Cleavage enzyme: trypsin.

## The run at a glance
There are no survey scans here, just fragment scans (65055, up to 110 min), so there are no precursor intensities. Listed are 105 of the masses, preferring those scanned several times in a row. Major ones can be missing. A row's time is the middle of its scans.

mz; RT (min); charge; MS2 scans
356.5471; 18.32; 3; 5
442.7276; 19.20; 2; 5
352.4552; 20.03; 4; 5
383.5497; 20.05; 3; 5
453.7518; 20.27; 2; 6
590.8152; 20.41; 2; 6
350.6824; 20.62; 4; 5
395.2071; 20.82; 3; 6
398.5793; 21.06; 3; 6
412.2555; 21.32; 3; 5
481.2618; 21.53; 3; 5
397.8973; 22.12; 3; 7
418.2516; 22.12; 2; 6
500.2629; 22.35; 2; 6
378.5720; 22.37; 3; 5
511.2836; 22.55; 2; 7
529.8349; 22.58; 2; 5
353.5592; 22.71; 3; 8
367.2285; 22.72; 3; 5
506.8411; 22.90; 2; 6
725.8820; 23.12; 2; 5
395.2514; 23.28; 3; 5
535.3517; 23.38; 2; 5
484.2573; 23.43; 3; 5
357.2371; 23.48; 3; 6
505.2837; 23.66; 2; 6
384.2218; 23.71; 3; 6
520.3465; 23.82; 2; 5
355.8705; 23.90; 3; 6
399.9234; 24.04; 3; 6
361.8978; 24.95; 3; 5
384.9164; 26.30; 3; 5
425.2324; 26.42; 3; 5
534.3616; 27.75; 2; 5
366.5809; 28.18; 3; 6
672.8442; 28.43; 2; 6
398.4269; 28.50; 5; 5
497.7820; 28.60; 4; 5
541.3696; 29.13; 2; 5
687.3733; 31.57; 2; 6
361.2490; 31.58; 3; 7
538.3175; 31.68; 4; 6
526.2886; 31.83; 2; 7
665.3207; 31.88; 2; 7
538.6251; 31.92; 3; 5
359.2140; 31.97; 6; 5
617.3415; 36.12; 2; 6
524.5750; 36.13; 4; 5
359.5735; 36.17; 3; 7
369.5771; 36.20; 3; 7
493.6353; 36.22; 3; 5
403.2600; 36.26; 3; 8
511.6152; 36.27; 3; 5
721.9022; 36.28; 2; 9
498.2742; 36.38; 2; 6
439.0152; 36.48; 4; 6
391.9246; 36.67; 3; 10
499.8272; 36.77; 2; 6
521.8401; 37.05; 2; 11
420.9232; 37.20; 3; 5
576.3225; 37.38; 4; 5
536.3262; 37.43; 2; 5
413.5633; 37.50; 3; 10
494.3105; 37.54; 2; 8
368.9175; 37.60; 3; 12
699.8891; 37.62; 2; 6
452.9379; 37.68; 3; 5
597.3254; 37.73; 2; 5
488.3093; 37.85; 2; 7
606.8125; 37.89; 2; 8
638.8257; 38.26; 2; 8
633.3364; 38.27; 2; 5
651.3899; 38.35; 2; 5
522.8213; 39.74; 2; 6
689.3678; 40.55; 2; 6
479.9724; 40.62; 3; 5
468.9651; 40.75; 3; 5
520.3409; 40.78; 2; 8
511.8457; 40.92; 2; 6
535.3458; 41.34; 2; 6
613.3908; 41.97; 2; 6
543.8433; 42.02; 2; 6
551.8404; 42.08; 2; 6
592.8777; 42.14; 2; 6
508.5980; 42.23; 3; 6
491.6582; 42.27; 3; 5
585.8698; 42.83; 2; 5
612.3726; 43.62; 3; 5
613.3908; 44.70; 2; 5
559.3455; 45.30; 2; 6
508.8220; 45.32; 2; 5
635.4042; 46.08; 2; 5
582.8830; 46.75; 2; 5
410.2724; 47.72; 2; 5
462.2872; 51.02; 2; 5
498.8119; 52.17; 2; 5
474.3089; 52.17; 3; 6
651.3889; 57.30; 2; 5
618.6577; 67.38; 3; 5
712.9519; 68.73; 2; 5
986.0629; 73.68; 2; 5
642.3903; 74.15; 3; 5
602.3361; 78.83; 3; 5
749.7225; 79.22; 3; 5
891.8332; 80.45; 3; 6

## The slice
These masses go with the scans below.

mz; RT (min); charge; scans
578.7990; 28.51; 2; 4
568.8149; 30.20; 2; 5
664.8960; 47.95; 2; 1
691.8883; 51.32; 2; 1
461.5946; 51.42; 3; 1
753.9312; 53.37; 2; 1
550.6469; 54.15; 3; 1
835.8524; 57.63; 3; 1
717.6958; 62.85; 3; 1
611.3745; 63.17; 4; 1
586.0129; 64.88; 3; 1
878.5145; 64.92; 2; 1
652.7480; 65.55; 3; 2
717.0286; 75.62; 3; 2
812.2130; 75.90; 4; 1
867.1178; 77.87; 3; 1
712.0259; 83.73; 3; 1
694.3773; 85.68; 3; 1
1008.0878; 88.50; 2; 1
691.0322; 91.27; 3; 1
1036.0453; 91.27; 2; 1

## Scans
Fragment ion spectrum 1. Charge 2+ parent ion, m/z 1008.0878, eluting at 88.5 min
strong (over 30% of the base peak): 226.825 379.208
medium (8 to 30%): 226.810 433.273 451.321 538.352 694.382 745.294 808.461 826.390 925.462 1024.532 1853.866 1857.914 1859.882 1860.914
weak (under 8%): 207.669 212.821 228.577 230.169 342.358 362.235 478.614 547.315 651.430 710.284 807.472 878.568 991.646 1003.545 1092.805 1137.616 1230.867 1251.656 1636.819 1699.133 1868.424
Sequence: (tmtpro)-QDYDVVLNILSK(tmtpro)
Conf.: confident
What each peak is: b1 (433.273); y1 (451.321); y2 (538.352); y3 (651.430); b4 (826.390); y5 (878.568); b5 (925.462); y6 (991.646); b6 (1024.532); b7 (1137.616); b8 (1251.656)

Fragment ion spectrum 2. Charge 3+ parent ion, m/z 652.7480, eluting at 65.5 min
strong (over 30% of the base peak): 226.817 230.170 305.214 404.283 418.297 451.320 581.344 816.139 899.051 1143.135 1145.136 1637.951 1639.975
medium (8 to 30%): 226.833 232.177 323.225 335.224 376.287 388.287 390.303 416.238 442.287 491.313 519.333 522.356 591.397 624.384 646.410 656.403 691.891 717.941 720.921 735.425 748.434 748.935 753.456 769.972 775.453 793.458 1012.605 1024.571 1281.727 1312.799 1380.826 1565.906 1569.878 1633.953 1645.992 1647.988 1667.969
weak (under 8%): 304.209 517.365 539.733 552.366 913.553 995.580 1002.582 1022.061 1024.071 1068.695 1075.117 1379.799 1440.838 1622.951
Sequence: (tmtpro)-IVEELNK(tmtpro)AK(tmtpro)
Conf.: confident
What each peak is: tag ion (305.214); a1 (390.303); b1 (418.297); y1 (451.320); b2 (517.365); y2 (522.356); y5++ (591.397); b3 (646.410); b7++ (717.941); b8++ (753.456); y8++ (769.972); b4 (775.453); b6 (1002.582); y4 (1068.695)

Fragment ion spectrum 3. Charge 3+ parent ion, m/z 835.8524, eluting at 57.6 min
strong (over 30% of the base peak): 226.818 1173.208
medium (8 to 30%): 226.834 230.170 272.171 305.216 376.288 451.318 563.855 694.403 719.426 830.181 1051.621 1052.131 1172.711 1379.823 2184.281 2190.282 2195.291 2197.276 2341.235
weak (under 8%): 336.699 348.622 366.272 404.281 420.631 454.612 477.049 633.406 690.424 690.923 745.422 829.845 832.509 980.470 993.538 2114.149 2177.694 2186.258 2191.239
Sequence: (tmtpro)-VSEVLK(tmtpro)DK(tmtpro)NEK(tmtpro)
Conf.: confident
What each peak is: tag ion (305.216); a1 (376.288); b1 (404.281); y1 (451.318); y4++ (563.855); b7++ (690.424); b7++ 13C (690.923); y3 (694.403); b4 (719.426); parent-H2O+++ (829.845); parent-NH3+++ (830.181); b5 (832.509); y10++ (1051.621); y10++ 13C (1052.131); b7 (1379.823)

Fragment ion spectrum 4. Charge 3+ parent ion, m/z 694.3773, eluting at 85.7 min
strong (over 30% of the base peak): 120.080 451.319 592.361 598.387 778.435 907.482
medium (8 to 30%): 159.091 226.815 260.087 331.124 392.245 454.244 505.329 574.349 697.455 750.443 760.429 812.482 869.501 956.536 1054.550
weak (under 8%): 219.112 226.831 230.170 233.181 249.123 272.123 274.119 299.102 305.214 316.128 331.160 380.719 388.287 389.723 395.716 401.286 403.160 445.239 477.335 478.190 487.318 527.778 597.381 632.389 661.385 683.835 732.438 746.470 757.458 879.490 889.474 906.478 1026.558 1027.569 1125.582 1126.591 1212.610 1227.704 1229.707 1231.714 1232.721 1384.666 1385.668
Sequence: (tmtpro)-SISWEFASGDVFK(tmtpro)
Conf.: confident
What each peak is: F immonium (120.080); W immonium (159.091); int FA (219.112); int SGD (260.087); int GDV (272.123); int SW (274.119); tag ion (305.214); int WE (316.128); int ASGD (331.124); b1 (392.245); int SWE (403.160); y1 (451.319); a2 (477.335); b2-H2O (487.318); b2 (505.329); b3-H2O (574.349); b3 (592.361); y2 (598.387); y3 (697.455); a4 (750.443); b4-H2O (760.429); b4 (778.435); y4 (812.482); y5 (869.501); a5 (879.490); b5-H2O (889.474); b5 (907.482); y6 (956.536); a6 (1026.558); y7 (1027.569); b6 (1054.550); b7 (1125.582); b7 13C (1126.591); b8 (1212.610); b10 (1384.666); b10 13C (1385.668)

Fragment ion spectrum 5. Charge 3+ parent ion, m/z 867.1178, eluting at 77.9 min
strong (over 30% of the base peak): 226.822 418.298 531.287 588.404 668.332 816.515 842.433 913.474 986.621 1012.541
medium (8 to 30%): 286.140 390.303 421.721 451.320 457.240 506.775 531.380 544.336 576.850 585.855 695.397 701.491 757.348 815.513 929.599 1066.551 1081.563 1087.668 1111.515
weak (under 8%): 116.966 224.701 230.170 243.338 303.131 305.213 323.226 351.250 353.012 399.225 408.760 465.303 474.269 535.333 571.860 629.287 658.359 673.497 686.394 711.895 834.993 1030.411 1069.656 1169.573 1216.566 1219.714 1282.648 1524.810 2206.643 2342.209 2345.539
Sequence: (tmtpro)-IIGIDLGTTNSC(cam)VAIM(ox)DGTTAR
Conf.: probable
What each peak is: int GID (286.140); int TNS (303.131); tag ion (305.213); a1 (390.303); int IGID (399.225); b1 (418.298); b2 (531.380); b3 (588.404); a4 (673.497); b4 (701.491); b5 (816.515); b6 (929.599); b7 (986.621); b8-H2O (1069.656); b8 (1087.668)

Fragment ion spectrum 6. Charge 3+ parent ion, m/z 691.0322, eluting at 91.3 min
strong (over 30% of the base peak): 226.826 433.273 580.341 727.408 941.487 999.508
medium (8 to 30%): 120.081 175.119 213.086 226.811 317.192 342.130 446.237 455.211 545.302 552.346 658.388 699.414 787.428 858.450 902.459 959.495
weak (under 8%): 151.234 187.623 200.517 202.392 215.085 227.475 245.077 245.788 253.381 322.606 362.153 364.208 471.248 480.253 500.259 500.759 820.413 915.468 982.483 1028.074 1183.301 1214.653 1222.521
Sequence: (tmtpro)-QFFMTLPDELVEAAR
Conf.: confident
What each peak is: F immonium (120.081); y1 (175.119); int PD (213.086); int DE (245.077); y3 (317.192); int PDE (342.130); b1 (433.273); y4 (446.237); int LPDE (455.211); int ELVE (471.248); y9++ (500.259); y5 (545.302); a2 (552.346); b2 (580.341); y6 (658.388); a3 (699.414); b3 (727.408); y7 (787.428); b4 (858.450); y8 (902.459); b5-H2O (941.487); b5 (959.495); y9-NH3 (982.483); y9 (999.508)

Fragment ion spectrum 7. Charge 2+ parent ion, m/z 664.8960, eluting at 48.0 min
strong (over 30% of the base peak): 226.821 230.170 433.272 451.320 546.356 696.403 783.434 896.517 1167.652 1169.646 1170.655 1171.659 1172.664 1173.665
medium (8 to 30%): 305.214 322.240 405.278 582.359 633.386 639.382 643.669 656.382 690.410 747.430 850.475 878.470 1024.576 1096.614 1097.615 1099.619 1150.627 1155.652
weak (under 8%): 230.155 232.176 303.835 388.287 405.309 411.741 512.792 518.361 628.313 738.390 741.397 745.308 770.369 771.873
Sequence: (tmtpro)-QLSGGMK(tmtpro)
Conf.: confident
What each peak is: tag ion (305.214); a1 (405.278); b1 (433.272); y1 (451.320); a2 (518.361); b2 (546.356); y2 (582.359); b3 (633.386); y3 (639.382); parent-NH3++ (656.382); b4 (690.410); y4 (696.403); b5 (747.430); y5 (783.434); a6 (850.475); b6 (878.470); y6 (896.517)

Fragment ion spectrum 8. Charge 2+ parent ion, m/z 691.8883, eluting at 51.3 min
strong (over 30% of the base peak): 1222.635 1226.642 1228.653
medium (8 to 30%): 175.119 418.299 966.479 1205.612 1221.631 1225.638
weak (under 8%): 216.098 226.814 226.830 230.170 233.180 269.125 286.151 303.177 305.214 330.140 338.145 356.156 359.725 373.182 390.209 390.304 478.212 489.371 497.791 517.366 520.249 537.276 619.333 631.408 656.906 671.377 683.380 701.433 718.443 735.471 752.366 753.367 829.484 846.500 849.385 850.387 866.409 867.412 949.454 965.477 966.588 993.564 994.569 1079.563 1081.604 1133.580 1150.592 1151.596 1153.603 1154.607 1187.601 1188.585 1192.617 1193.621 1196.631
Sequence: (tmtpro)-LVNSQFSQR
Conf.: confident
What each peak is: y1 (175.119); y2-NH3 (286.151); y2 (303.177); tag ion (305.214); y3-NH3 (373.182); y3 (390.209); a1 (390.304); b1 (418.299); a2 (489.371); b2 (517.366); y4-NH3 (520.249); y4 (537.276); b3 (631.408); parent-NH3++ (683.380); b4 (718.443); y6 (752.366); b5 (846.500); y7-NH3 (849.385); y7 (866.409); y8 (965.477); b6 (993.564)

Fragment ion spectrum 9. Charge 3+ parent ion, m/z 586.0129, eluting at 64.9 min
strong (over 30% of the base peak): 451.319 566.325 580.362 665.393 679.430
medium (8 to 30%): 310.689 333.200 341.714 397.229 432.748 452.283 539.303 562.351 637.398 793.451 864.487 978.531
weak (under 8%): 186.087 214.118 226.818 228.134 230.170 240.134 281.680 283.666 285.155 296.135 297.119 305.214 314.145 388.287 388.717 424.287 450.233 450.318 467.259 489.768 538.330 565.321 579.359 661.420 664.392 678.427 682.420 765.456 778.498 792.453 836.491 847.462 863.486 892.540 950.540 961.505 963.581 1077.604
Sequence: (tmtpro)-FNVQANVVEK(tmtpro)
Conf.: confident
What each peak is: int AN (186.087); int NV (214.118); int VQ (228.134); y2-H2O++ (281.680); int ANV (285.155); tag ion (305.214); int QAN (314.145); a1 (424.287); y1 (451.319); b1 (452.283); a2 (538.330); y2-H2O (562.351); b2 (566.325); y2 (580.362); a3 (637.398); y3-H2O (661.420); b3 (665.393); y3 (679.430); a4 (765.456); y4 (778.498); b4 (793.451); a5 (836.491); b5-NH3 (847.462); b5 (864.487); y5 (892.540); a6 (950.540); b6-NH3 (961.505); y6 (963.581); b6 (978.531); b7 (1077.604)

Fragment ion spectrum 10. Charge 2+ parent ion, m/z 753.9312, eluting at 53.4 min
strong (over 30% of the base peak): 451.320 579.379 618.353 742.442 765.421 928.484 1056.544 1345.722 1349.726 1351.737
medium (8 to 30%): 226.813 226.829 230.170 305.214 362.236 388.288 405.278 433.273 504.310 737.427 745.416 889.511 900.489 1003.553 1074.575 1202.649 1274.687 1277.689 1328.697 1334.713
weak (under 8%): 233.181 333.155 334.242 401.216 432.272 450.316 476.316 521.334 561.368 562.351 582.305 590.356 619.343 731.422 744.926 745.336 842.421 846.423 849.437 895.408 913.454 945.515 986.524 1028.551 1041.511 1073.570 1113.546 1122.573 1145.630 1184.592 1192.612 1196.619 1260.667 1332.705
Sequence: (tmtpro)-GAANFYQK(tmtpro)
Conf.: confident
What each peak is: tag ion (305.214); int ANF (333.155); a1 (334.242); b1 (362.236); a2 (405.278); b2 (433.273); y1 (451.320); a3 (476.316); b3 (504.310); y2-H2O (561.368); y2-NH3 (562.351); y2 (579.379); a4 (590.356); b4 (618.353); a5 (737.427); y3 (742.442); parent-H2O++ (744.926); parent-NH3++ (745.416); b5 (765.421); y4 (889.511); a6 (900.489); b6 (928.484); y5-NH3 (986.524); y5 (1003.553); a7 (1028.551); b7 (1056.544); y7 (1145.630)

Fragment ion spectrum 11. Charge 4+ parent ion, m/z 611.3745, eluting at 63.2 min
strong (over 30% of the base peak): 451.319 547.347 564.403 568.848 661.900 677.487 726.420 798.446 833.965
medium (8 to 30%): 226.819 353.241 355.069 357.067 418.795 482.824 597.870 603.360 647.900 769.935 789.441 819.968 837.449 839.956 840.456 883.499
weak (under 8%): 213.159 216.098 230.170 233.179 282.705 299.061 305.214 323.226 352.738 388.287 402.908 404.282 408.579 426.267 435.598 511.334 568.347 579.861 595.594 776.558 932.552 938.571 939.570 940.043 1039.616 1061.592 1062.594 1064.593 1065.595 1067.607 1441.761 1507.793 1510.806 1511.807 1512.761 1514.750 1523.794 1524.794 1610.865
Sequence: (tmtpro)-VK(tmtpro)QGDSVESGAVLIK(tmtpro)
Conf.: confident
What each peak is: int VL (213.159); int SGA (216.098); y2++ (282.705); tag ion (305.214); b1 (404.282); b2++ (418.795); y1 (451.319); b3++ (482.824); b4++ (511.334); y2 (564.403); b5++ (568.848); b6-H2O++ (603.360); b7++ (661.900); y3 (677.487); b8++ (726.420); b9++ (769.935); y4 (776.558); b10-H2O++ (789.441); b10++ (798.446); b11++ (833.965); b12++ (883.499); b13++ (940.043)

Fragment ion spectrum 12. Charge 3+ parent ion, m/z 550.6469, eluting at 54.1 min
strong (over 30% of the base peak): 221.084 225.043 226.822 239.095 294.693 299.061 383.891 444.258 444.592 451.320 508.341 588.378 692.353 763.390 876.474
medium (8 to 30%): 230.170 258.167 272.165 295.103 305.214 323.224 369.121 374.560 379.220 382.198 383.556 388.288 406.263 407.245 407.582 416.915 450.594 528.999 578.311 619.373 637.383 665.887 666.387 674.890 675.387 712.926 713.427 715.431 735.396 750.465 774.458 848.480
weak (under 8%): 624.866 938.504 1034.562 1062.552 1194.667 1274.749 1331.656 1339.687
Sequence: (tmtpro)-GTDNALWHK(tmtpro)
Conf.: confident
What each peak is: y2++ (294.693); tag ion (305.214); y3-NH3++ (379.220); y1 (451.320); b3 (578.311); y2 (588.378); b4 (692.353); a5 (735.396); b5 (763.390); y3 (774.458); a6 (848.480); b6 (876.474); a7 (1034.562); b7 (1062.552)

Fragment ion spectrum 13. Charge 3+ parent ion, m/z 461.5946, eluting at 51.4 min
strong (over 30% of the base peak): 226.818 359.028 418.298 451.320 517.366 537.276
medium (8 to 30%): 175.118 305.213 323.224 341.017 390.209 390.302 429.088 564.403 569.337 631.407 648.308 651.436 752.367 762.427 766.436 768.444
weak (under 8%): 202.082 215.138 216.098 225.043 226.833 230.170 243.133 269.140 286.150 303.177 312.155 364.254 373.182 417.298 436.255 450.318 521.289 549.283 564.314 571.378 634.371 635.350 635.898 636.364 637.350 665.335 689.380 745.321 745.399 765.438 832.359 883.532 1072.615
The same neutral mass as scan 8, at another charge and at about the same time. Shared peaks include that scan's b1, b2, b3, y1, y2, y3, y4 and y6.
Sequence: (tmtpro)-LVNSQFSQR
Conf.: confident
What each peak is: y1 (175.118); y4++ (269.140); y2-NH3 (286.150); y2 (303.177); tag ion (305.213); y3-NH3 (373.182); y3 (390.209); a1 (390.302); b1 (418.298); b2 (517.366); y4 (537.276); b3 (631.407); y5-NH3 (648.308); y5 (665.335); y6 (752.367)

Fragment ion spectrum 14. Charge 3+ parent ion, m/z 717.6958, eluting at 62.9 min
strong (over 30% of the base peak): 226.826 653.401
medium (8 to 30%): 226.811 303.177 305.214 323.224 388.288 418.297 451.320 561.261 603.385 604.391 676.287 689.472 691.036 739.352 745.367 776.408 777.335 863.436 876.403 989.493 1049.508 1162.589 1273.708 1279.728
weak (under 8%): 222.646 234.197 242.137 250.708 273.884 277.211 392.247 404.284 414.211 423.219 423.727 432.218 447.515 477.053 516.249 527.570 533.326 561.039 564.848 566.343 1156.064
Sequence: (tmtpro)-IDENSEGLLVTDEEQR
Conf.: confident
What each peak is: y2 (303.177); tag ion (305.214); y3-H2O (414.211); b1 (418.297); y3 (432.218); b2 (533.326); y4 (561.261); y5 (676.287); b4 (776.408); y6 (777.335); b5 (863.436); y7 (876.403); y8 (989.493); b7 (1049.508); b8 (1162.589)

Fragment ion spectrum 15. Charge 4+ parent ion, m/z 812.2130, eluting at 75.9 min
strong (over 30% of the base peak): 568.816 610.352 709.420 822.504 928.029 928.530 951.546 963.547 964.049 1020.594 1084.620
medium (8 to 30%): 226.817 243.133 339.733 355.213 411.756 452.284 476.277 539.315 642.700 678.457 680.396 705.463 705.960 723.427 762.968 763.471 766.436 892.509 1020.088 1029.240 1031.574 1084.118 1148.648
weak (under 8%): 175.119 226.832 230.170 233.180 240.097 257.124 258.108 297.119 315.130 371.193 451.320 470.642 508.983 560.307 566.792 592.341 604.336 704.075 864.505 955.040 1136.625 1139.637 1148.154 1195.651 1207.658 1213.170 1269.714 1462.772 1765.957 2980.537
Sequence: (tmtpro)-FSAVLEQGAIAAGSDDK(tmtpro)AIDK(tmtpro)AR
Conf.: confident
What each peak is: y1 (175.119); int EQ-H2O (240.097); int LE (243.133); int QGA (257.124); int EQ (258.108); int EQG-H2O (297.119); int EQG (315.130); y3++ (339.733); int LEQ (371.193); b1 (452.284); y7+++ (470.642); y8+++ (508.983); b2 (539.315); b3-H2O (592.341); b3 (610.352); y13+++ (642.700); y3 (678.457); y14+++ (680.396); y15+++ (704.075); y7++ (705.463); y7++ 13C (705.960); b4 (709.420); y8++ (762.968); y8++ 13C (763.471); b5 (822.504); y11++ (892.509); y12++ (928.029); y12++ 13C (928.530); b6 (951.546); y13-NH3++ (955.040); y13++ (963.547); y13++ 13C (964.049); y14++ (1020.088); y14++ 13C (1020.594); y16++ (1084.118); y16++ 13C (1084.620); b8 (1136.625); y17-NH3++ (1139.637); y17++ (1148.154); y17++ 13C (1148.648); b9 (1207.658)

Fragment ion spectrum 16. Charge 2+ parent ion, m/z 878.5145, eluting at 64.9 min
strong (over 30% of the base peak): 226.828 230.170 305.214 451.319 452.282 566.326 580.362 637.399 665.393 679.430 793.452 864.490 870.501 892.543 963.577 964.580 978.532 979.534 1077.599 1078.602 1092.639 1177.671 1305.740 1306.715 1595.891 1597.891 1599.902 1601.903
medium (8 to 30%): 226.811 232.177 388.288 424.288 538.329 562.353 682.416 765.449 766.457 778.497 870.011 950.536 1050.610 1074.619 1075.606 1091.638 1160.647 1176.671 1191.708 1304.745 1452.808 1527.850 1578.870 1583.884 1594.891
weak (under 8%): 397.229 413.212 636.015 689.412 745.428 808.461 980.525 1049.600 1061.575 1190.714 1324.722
Same neutral mass as scan 9, at another charge and at about the same time. Shared peaks include that scan's b6, b7, y1, y2, y3, y4, y5 and y6.
Sequence: (tmtpro)-FNVQANVVEK(tmtpro)
Conf.: confident
What each peak is: tag ion (305.214); int NVQA (413.212); a1 (424.288); y1 (451.319); b1 (452.282); a2 (538.329); y2-H2O (562.353); b2 (566.326); y2 (580.362); a3 (637.399); b3 (665.393); y3 (679.430); y4 (778.497); b4 (793.452); b5 (864.490); y5 (892.543); a6 (950.536); y6 (963.577); y6 13C (964.580); b6 (978.532); a7 (1049.600); a7 13C (1050.610); y7-NH3 (1074.619); b7 (1077.599); y7 (1091.638); y7 13C (1092.639); b8 (1176.671); y8 (1190.714); y9 (1304.745)

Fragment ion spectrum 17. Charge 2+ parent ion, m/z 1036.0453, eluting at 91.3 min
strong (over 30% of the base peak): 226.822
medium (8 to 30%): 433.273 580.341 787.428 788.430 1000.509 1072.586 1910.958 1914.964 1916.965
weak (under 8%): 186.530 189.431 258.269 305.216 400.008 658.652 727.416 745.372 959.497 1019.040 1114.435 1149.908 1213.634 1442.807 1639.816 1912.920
The same neutral mass as scan 6, at another charge and at about the same time. Recurring here: that scan's b1, b2, b3, b5 and y7.
Sequence: (tmtpro)-QFFMTLPDELVEAAR
Conf.: confident
What each peak is: tag ion (305.216); b1 (433.273); b2 (580.341); b3 (727.416); y7 (787.428); y7 13C (788.430); b5 (959.497); b6 (1072.586); y11 (1213.634)

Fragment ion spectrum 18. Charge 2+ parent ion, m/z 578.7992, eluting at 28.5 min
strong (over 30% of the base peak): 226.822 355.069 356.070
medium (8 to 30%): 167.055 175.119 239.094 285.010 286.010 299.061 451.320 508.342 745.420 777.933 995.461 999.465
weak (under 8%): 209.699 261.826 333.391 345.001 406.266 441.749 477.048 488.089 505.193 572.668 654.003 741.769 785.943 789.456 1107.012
Sequence: unknown

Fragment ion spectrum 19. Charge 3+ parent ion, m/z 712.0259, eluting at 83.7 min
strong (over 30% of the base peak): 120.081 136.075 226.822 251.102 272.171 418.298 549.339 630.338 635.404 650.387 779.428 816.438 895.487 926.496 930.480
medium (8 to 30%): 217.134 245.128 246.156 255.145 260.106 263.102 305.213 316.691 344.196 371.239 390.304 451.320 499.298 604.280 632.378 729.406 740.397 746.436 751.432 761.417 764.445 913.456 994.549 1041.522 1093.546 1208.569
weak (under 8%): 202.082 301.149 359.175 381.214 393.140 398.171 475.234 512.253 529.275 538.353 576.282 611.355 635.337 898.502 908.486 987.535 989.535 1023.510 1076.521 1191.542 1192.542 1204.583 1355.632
Sequence: (tmtpro)-LMTEFN(deam)YNSVMQVPR
Conf.: confident
What each peak is: F immonium (120.081); Y immonium (136.075); int NS (202.082); y2-NH3 (255.145); int MQ (260.106); int FN(deam) (263.102); y2 (272.171); int NSV (301.149); tag ion (305.213); int VMQ (359.175); y3 (371.239); a1 (390.304); int N(deam)YN (393.140); b1 (418.298); y4 (499.298); b2 (549.339); y5 (630.338); b3-H2O (632.378); b3 (650.387); y6 (729.406); a4 (751.432); b4-H2O (761.417); b4 (779.428); y7 (816.438); a5 (898.502); b5-H2O (908.486); y8-NH3 (913.456); b5 (926.496); y8 (930.480); b6-H2O (1023.510); b6 (1041.522); y9-NH3 (1076.521); y9 (1093.546); y10-NH3 (1191.542); y10-NH3 13C (1192.542); b7 (1204.583); y10 (1208.569); y11 (1355.632)

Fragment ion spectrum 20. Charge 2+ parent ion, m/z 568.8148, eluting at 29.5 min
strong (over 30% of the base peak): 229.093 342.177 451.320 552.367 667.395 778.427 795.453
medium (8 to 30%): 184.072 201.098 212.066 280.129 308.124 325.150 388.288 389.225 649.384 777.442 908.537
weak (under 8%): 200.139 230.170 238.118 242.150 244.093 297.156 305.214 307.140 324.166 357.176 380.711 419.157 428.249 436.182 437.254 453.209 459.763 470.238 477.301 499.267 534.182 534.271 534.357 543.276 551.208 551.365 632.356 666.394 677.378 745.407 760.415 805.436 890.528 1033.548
Sequence: NNLQDTK(tmtpro)
Conf.: confident
What each peak is: a2 (201.098); b2-NH3 (212.066); b2 (229.093); int LQ (242.150); int QD (244.093); tag ion (305.214); b3-H2O (324.166); b3-NH3 (325.150); b3 (342.177); int LQD (357.176); y4-H2O++ (389.225); y1 (451.320); b4-NH3 (453.209); b4 (470.238); y2-H2O (534.357); y2 (552.367); y3-H2O (649.384); y3 (667.395); y4-H2O (777.442); y4-NH3 (778.427); y4 (795.453); y5-H2O (890.528); y5 (908.537)

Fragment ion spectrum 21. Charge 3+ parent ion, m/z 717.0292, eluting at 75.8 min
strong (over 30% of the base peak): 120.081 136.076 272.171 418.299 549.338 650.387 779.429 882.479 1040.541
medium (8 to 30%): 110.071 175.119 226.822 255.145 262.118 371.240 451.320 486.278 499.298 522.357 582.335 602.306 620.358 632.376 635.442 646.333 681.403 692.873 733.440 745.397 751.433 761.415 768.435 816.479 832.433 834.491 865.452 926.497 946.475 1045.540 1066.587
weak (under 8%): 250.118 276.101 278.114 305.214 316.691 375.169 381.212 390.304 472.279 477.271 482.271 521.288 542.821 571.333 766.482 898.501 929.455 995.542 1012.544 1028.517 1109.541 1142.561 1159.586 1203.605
Compared with scan 19, this peptide measures about 15.01 Da heavier. Shared peaks include scan 19's b1, b2, b3, b4, b5, y2, y3 and y4.
Sequence: (tmtpro)-LMTEFNYNSVM(ox)QVPR
Conf.: confident
What each peak is: F immonium (120.081); Y immonium (136.076); y1 (175.119); int NY-CO (250.118); y2-NH3 (255.145); int FN (262.118); y2 (272.171); int M(ox)Q (276.101); int NY (278.114); tag ion (305.214); y3 (371.240); int VM(ox)Q (375.169); a1 (390.304); b1 (418.299); y4-NH3 (482.271); y4 (499.298); b2 (549.338); y5-CH4SO (582.335); b3-H2O (632.376); y5 (646.333); b3 (650.387); y6-CH4SO (681.403); y6 (745.397); a4 (751.433); b4-H2O (761.415); y7-CH4SO (768.435); b4 (779.429); y7 (832.433); y8-CH4SO (882.479); a5 (898.501); b5 (926.497); y8-NH3 (929.455); y8 (946.475); a6 (1012.544); b6 (1040.541); y9-CH4SO (1045.540); y9 (1109.541); y10-CH4SO (1159.586); b7 (1203.605)
Another precursor seems to contribute: (tmtpro)-SEVLTHIGNEMLAK(tmtpro) (3+), giving y1 (451.320); b2 (521.288); y2 (522.357); b3 (620.358); y3 (635.442); b4 (733.440); y4 (766.482); b5 (834.491); y7 (1066.587)

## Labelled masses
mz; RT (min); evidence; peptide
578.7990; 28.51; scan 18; unlabelled
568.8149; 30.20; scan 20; NNLQDTK(tmtpro)
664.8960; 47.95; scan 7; (tmtpro)-QLSGGMK(tmtpro)
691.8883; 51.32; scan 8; (tmtpro)-LVNSQFSQR
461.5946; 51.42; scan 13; (tmtpro)-LVNSQFSQR
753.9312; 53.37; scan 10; (tmtpro)-GAANFYQK(tmtpro)
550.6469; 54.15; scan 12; (tmtpro)-GTDNALWHK(tmtpro)
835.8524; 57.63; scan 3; (tmtpro)-VSEVLK(tmtpro)DK(tmtpro)NEK(tmtpro)
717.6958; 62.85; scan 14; (tmtpro)-IDENSEGLLVTDEEQR
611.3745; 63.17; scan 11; (tmtpro)-VK(tmtpro)QGDSVESGAVLIK(tmtpro)
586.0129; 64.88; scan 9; (tmtpro)-FNVQANVVEK(tmtpro)
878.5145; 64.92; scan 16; (tmtpro)-FNVQANVVEK(tmtpro)
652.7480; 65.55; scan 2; (tmtpro)-IVEELNK(tmtpro)AK(tmtpro)
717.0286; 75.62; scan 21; (tmtpro)-LMTEFNYNSVM(ox)QVPR
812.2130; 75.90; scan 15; (tmtpro)-FSAVLEQGAIAAGSDDK(tmtpro)AIDK(tmtpro)AR
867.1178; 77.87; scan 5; (tmtpro)-IIGIDLGTTNSC(cam)VAIM(ox)DGTTAR
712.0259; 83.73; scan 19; (tmtpro)-LMTEFN(deam)YNSVMQVPR
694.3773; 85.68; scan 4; (tmtpro)-SISWEFASGDVFK(tmtpro)
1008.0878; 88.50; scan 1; (tmtpro)-QDYDVVLNILSK(tmtpro)
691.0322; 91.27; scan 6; (tmtpro)-QFFMTLPDELVEAAR
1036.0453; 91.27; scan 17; (tmtpro)-QFFMTLPDELVEAAR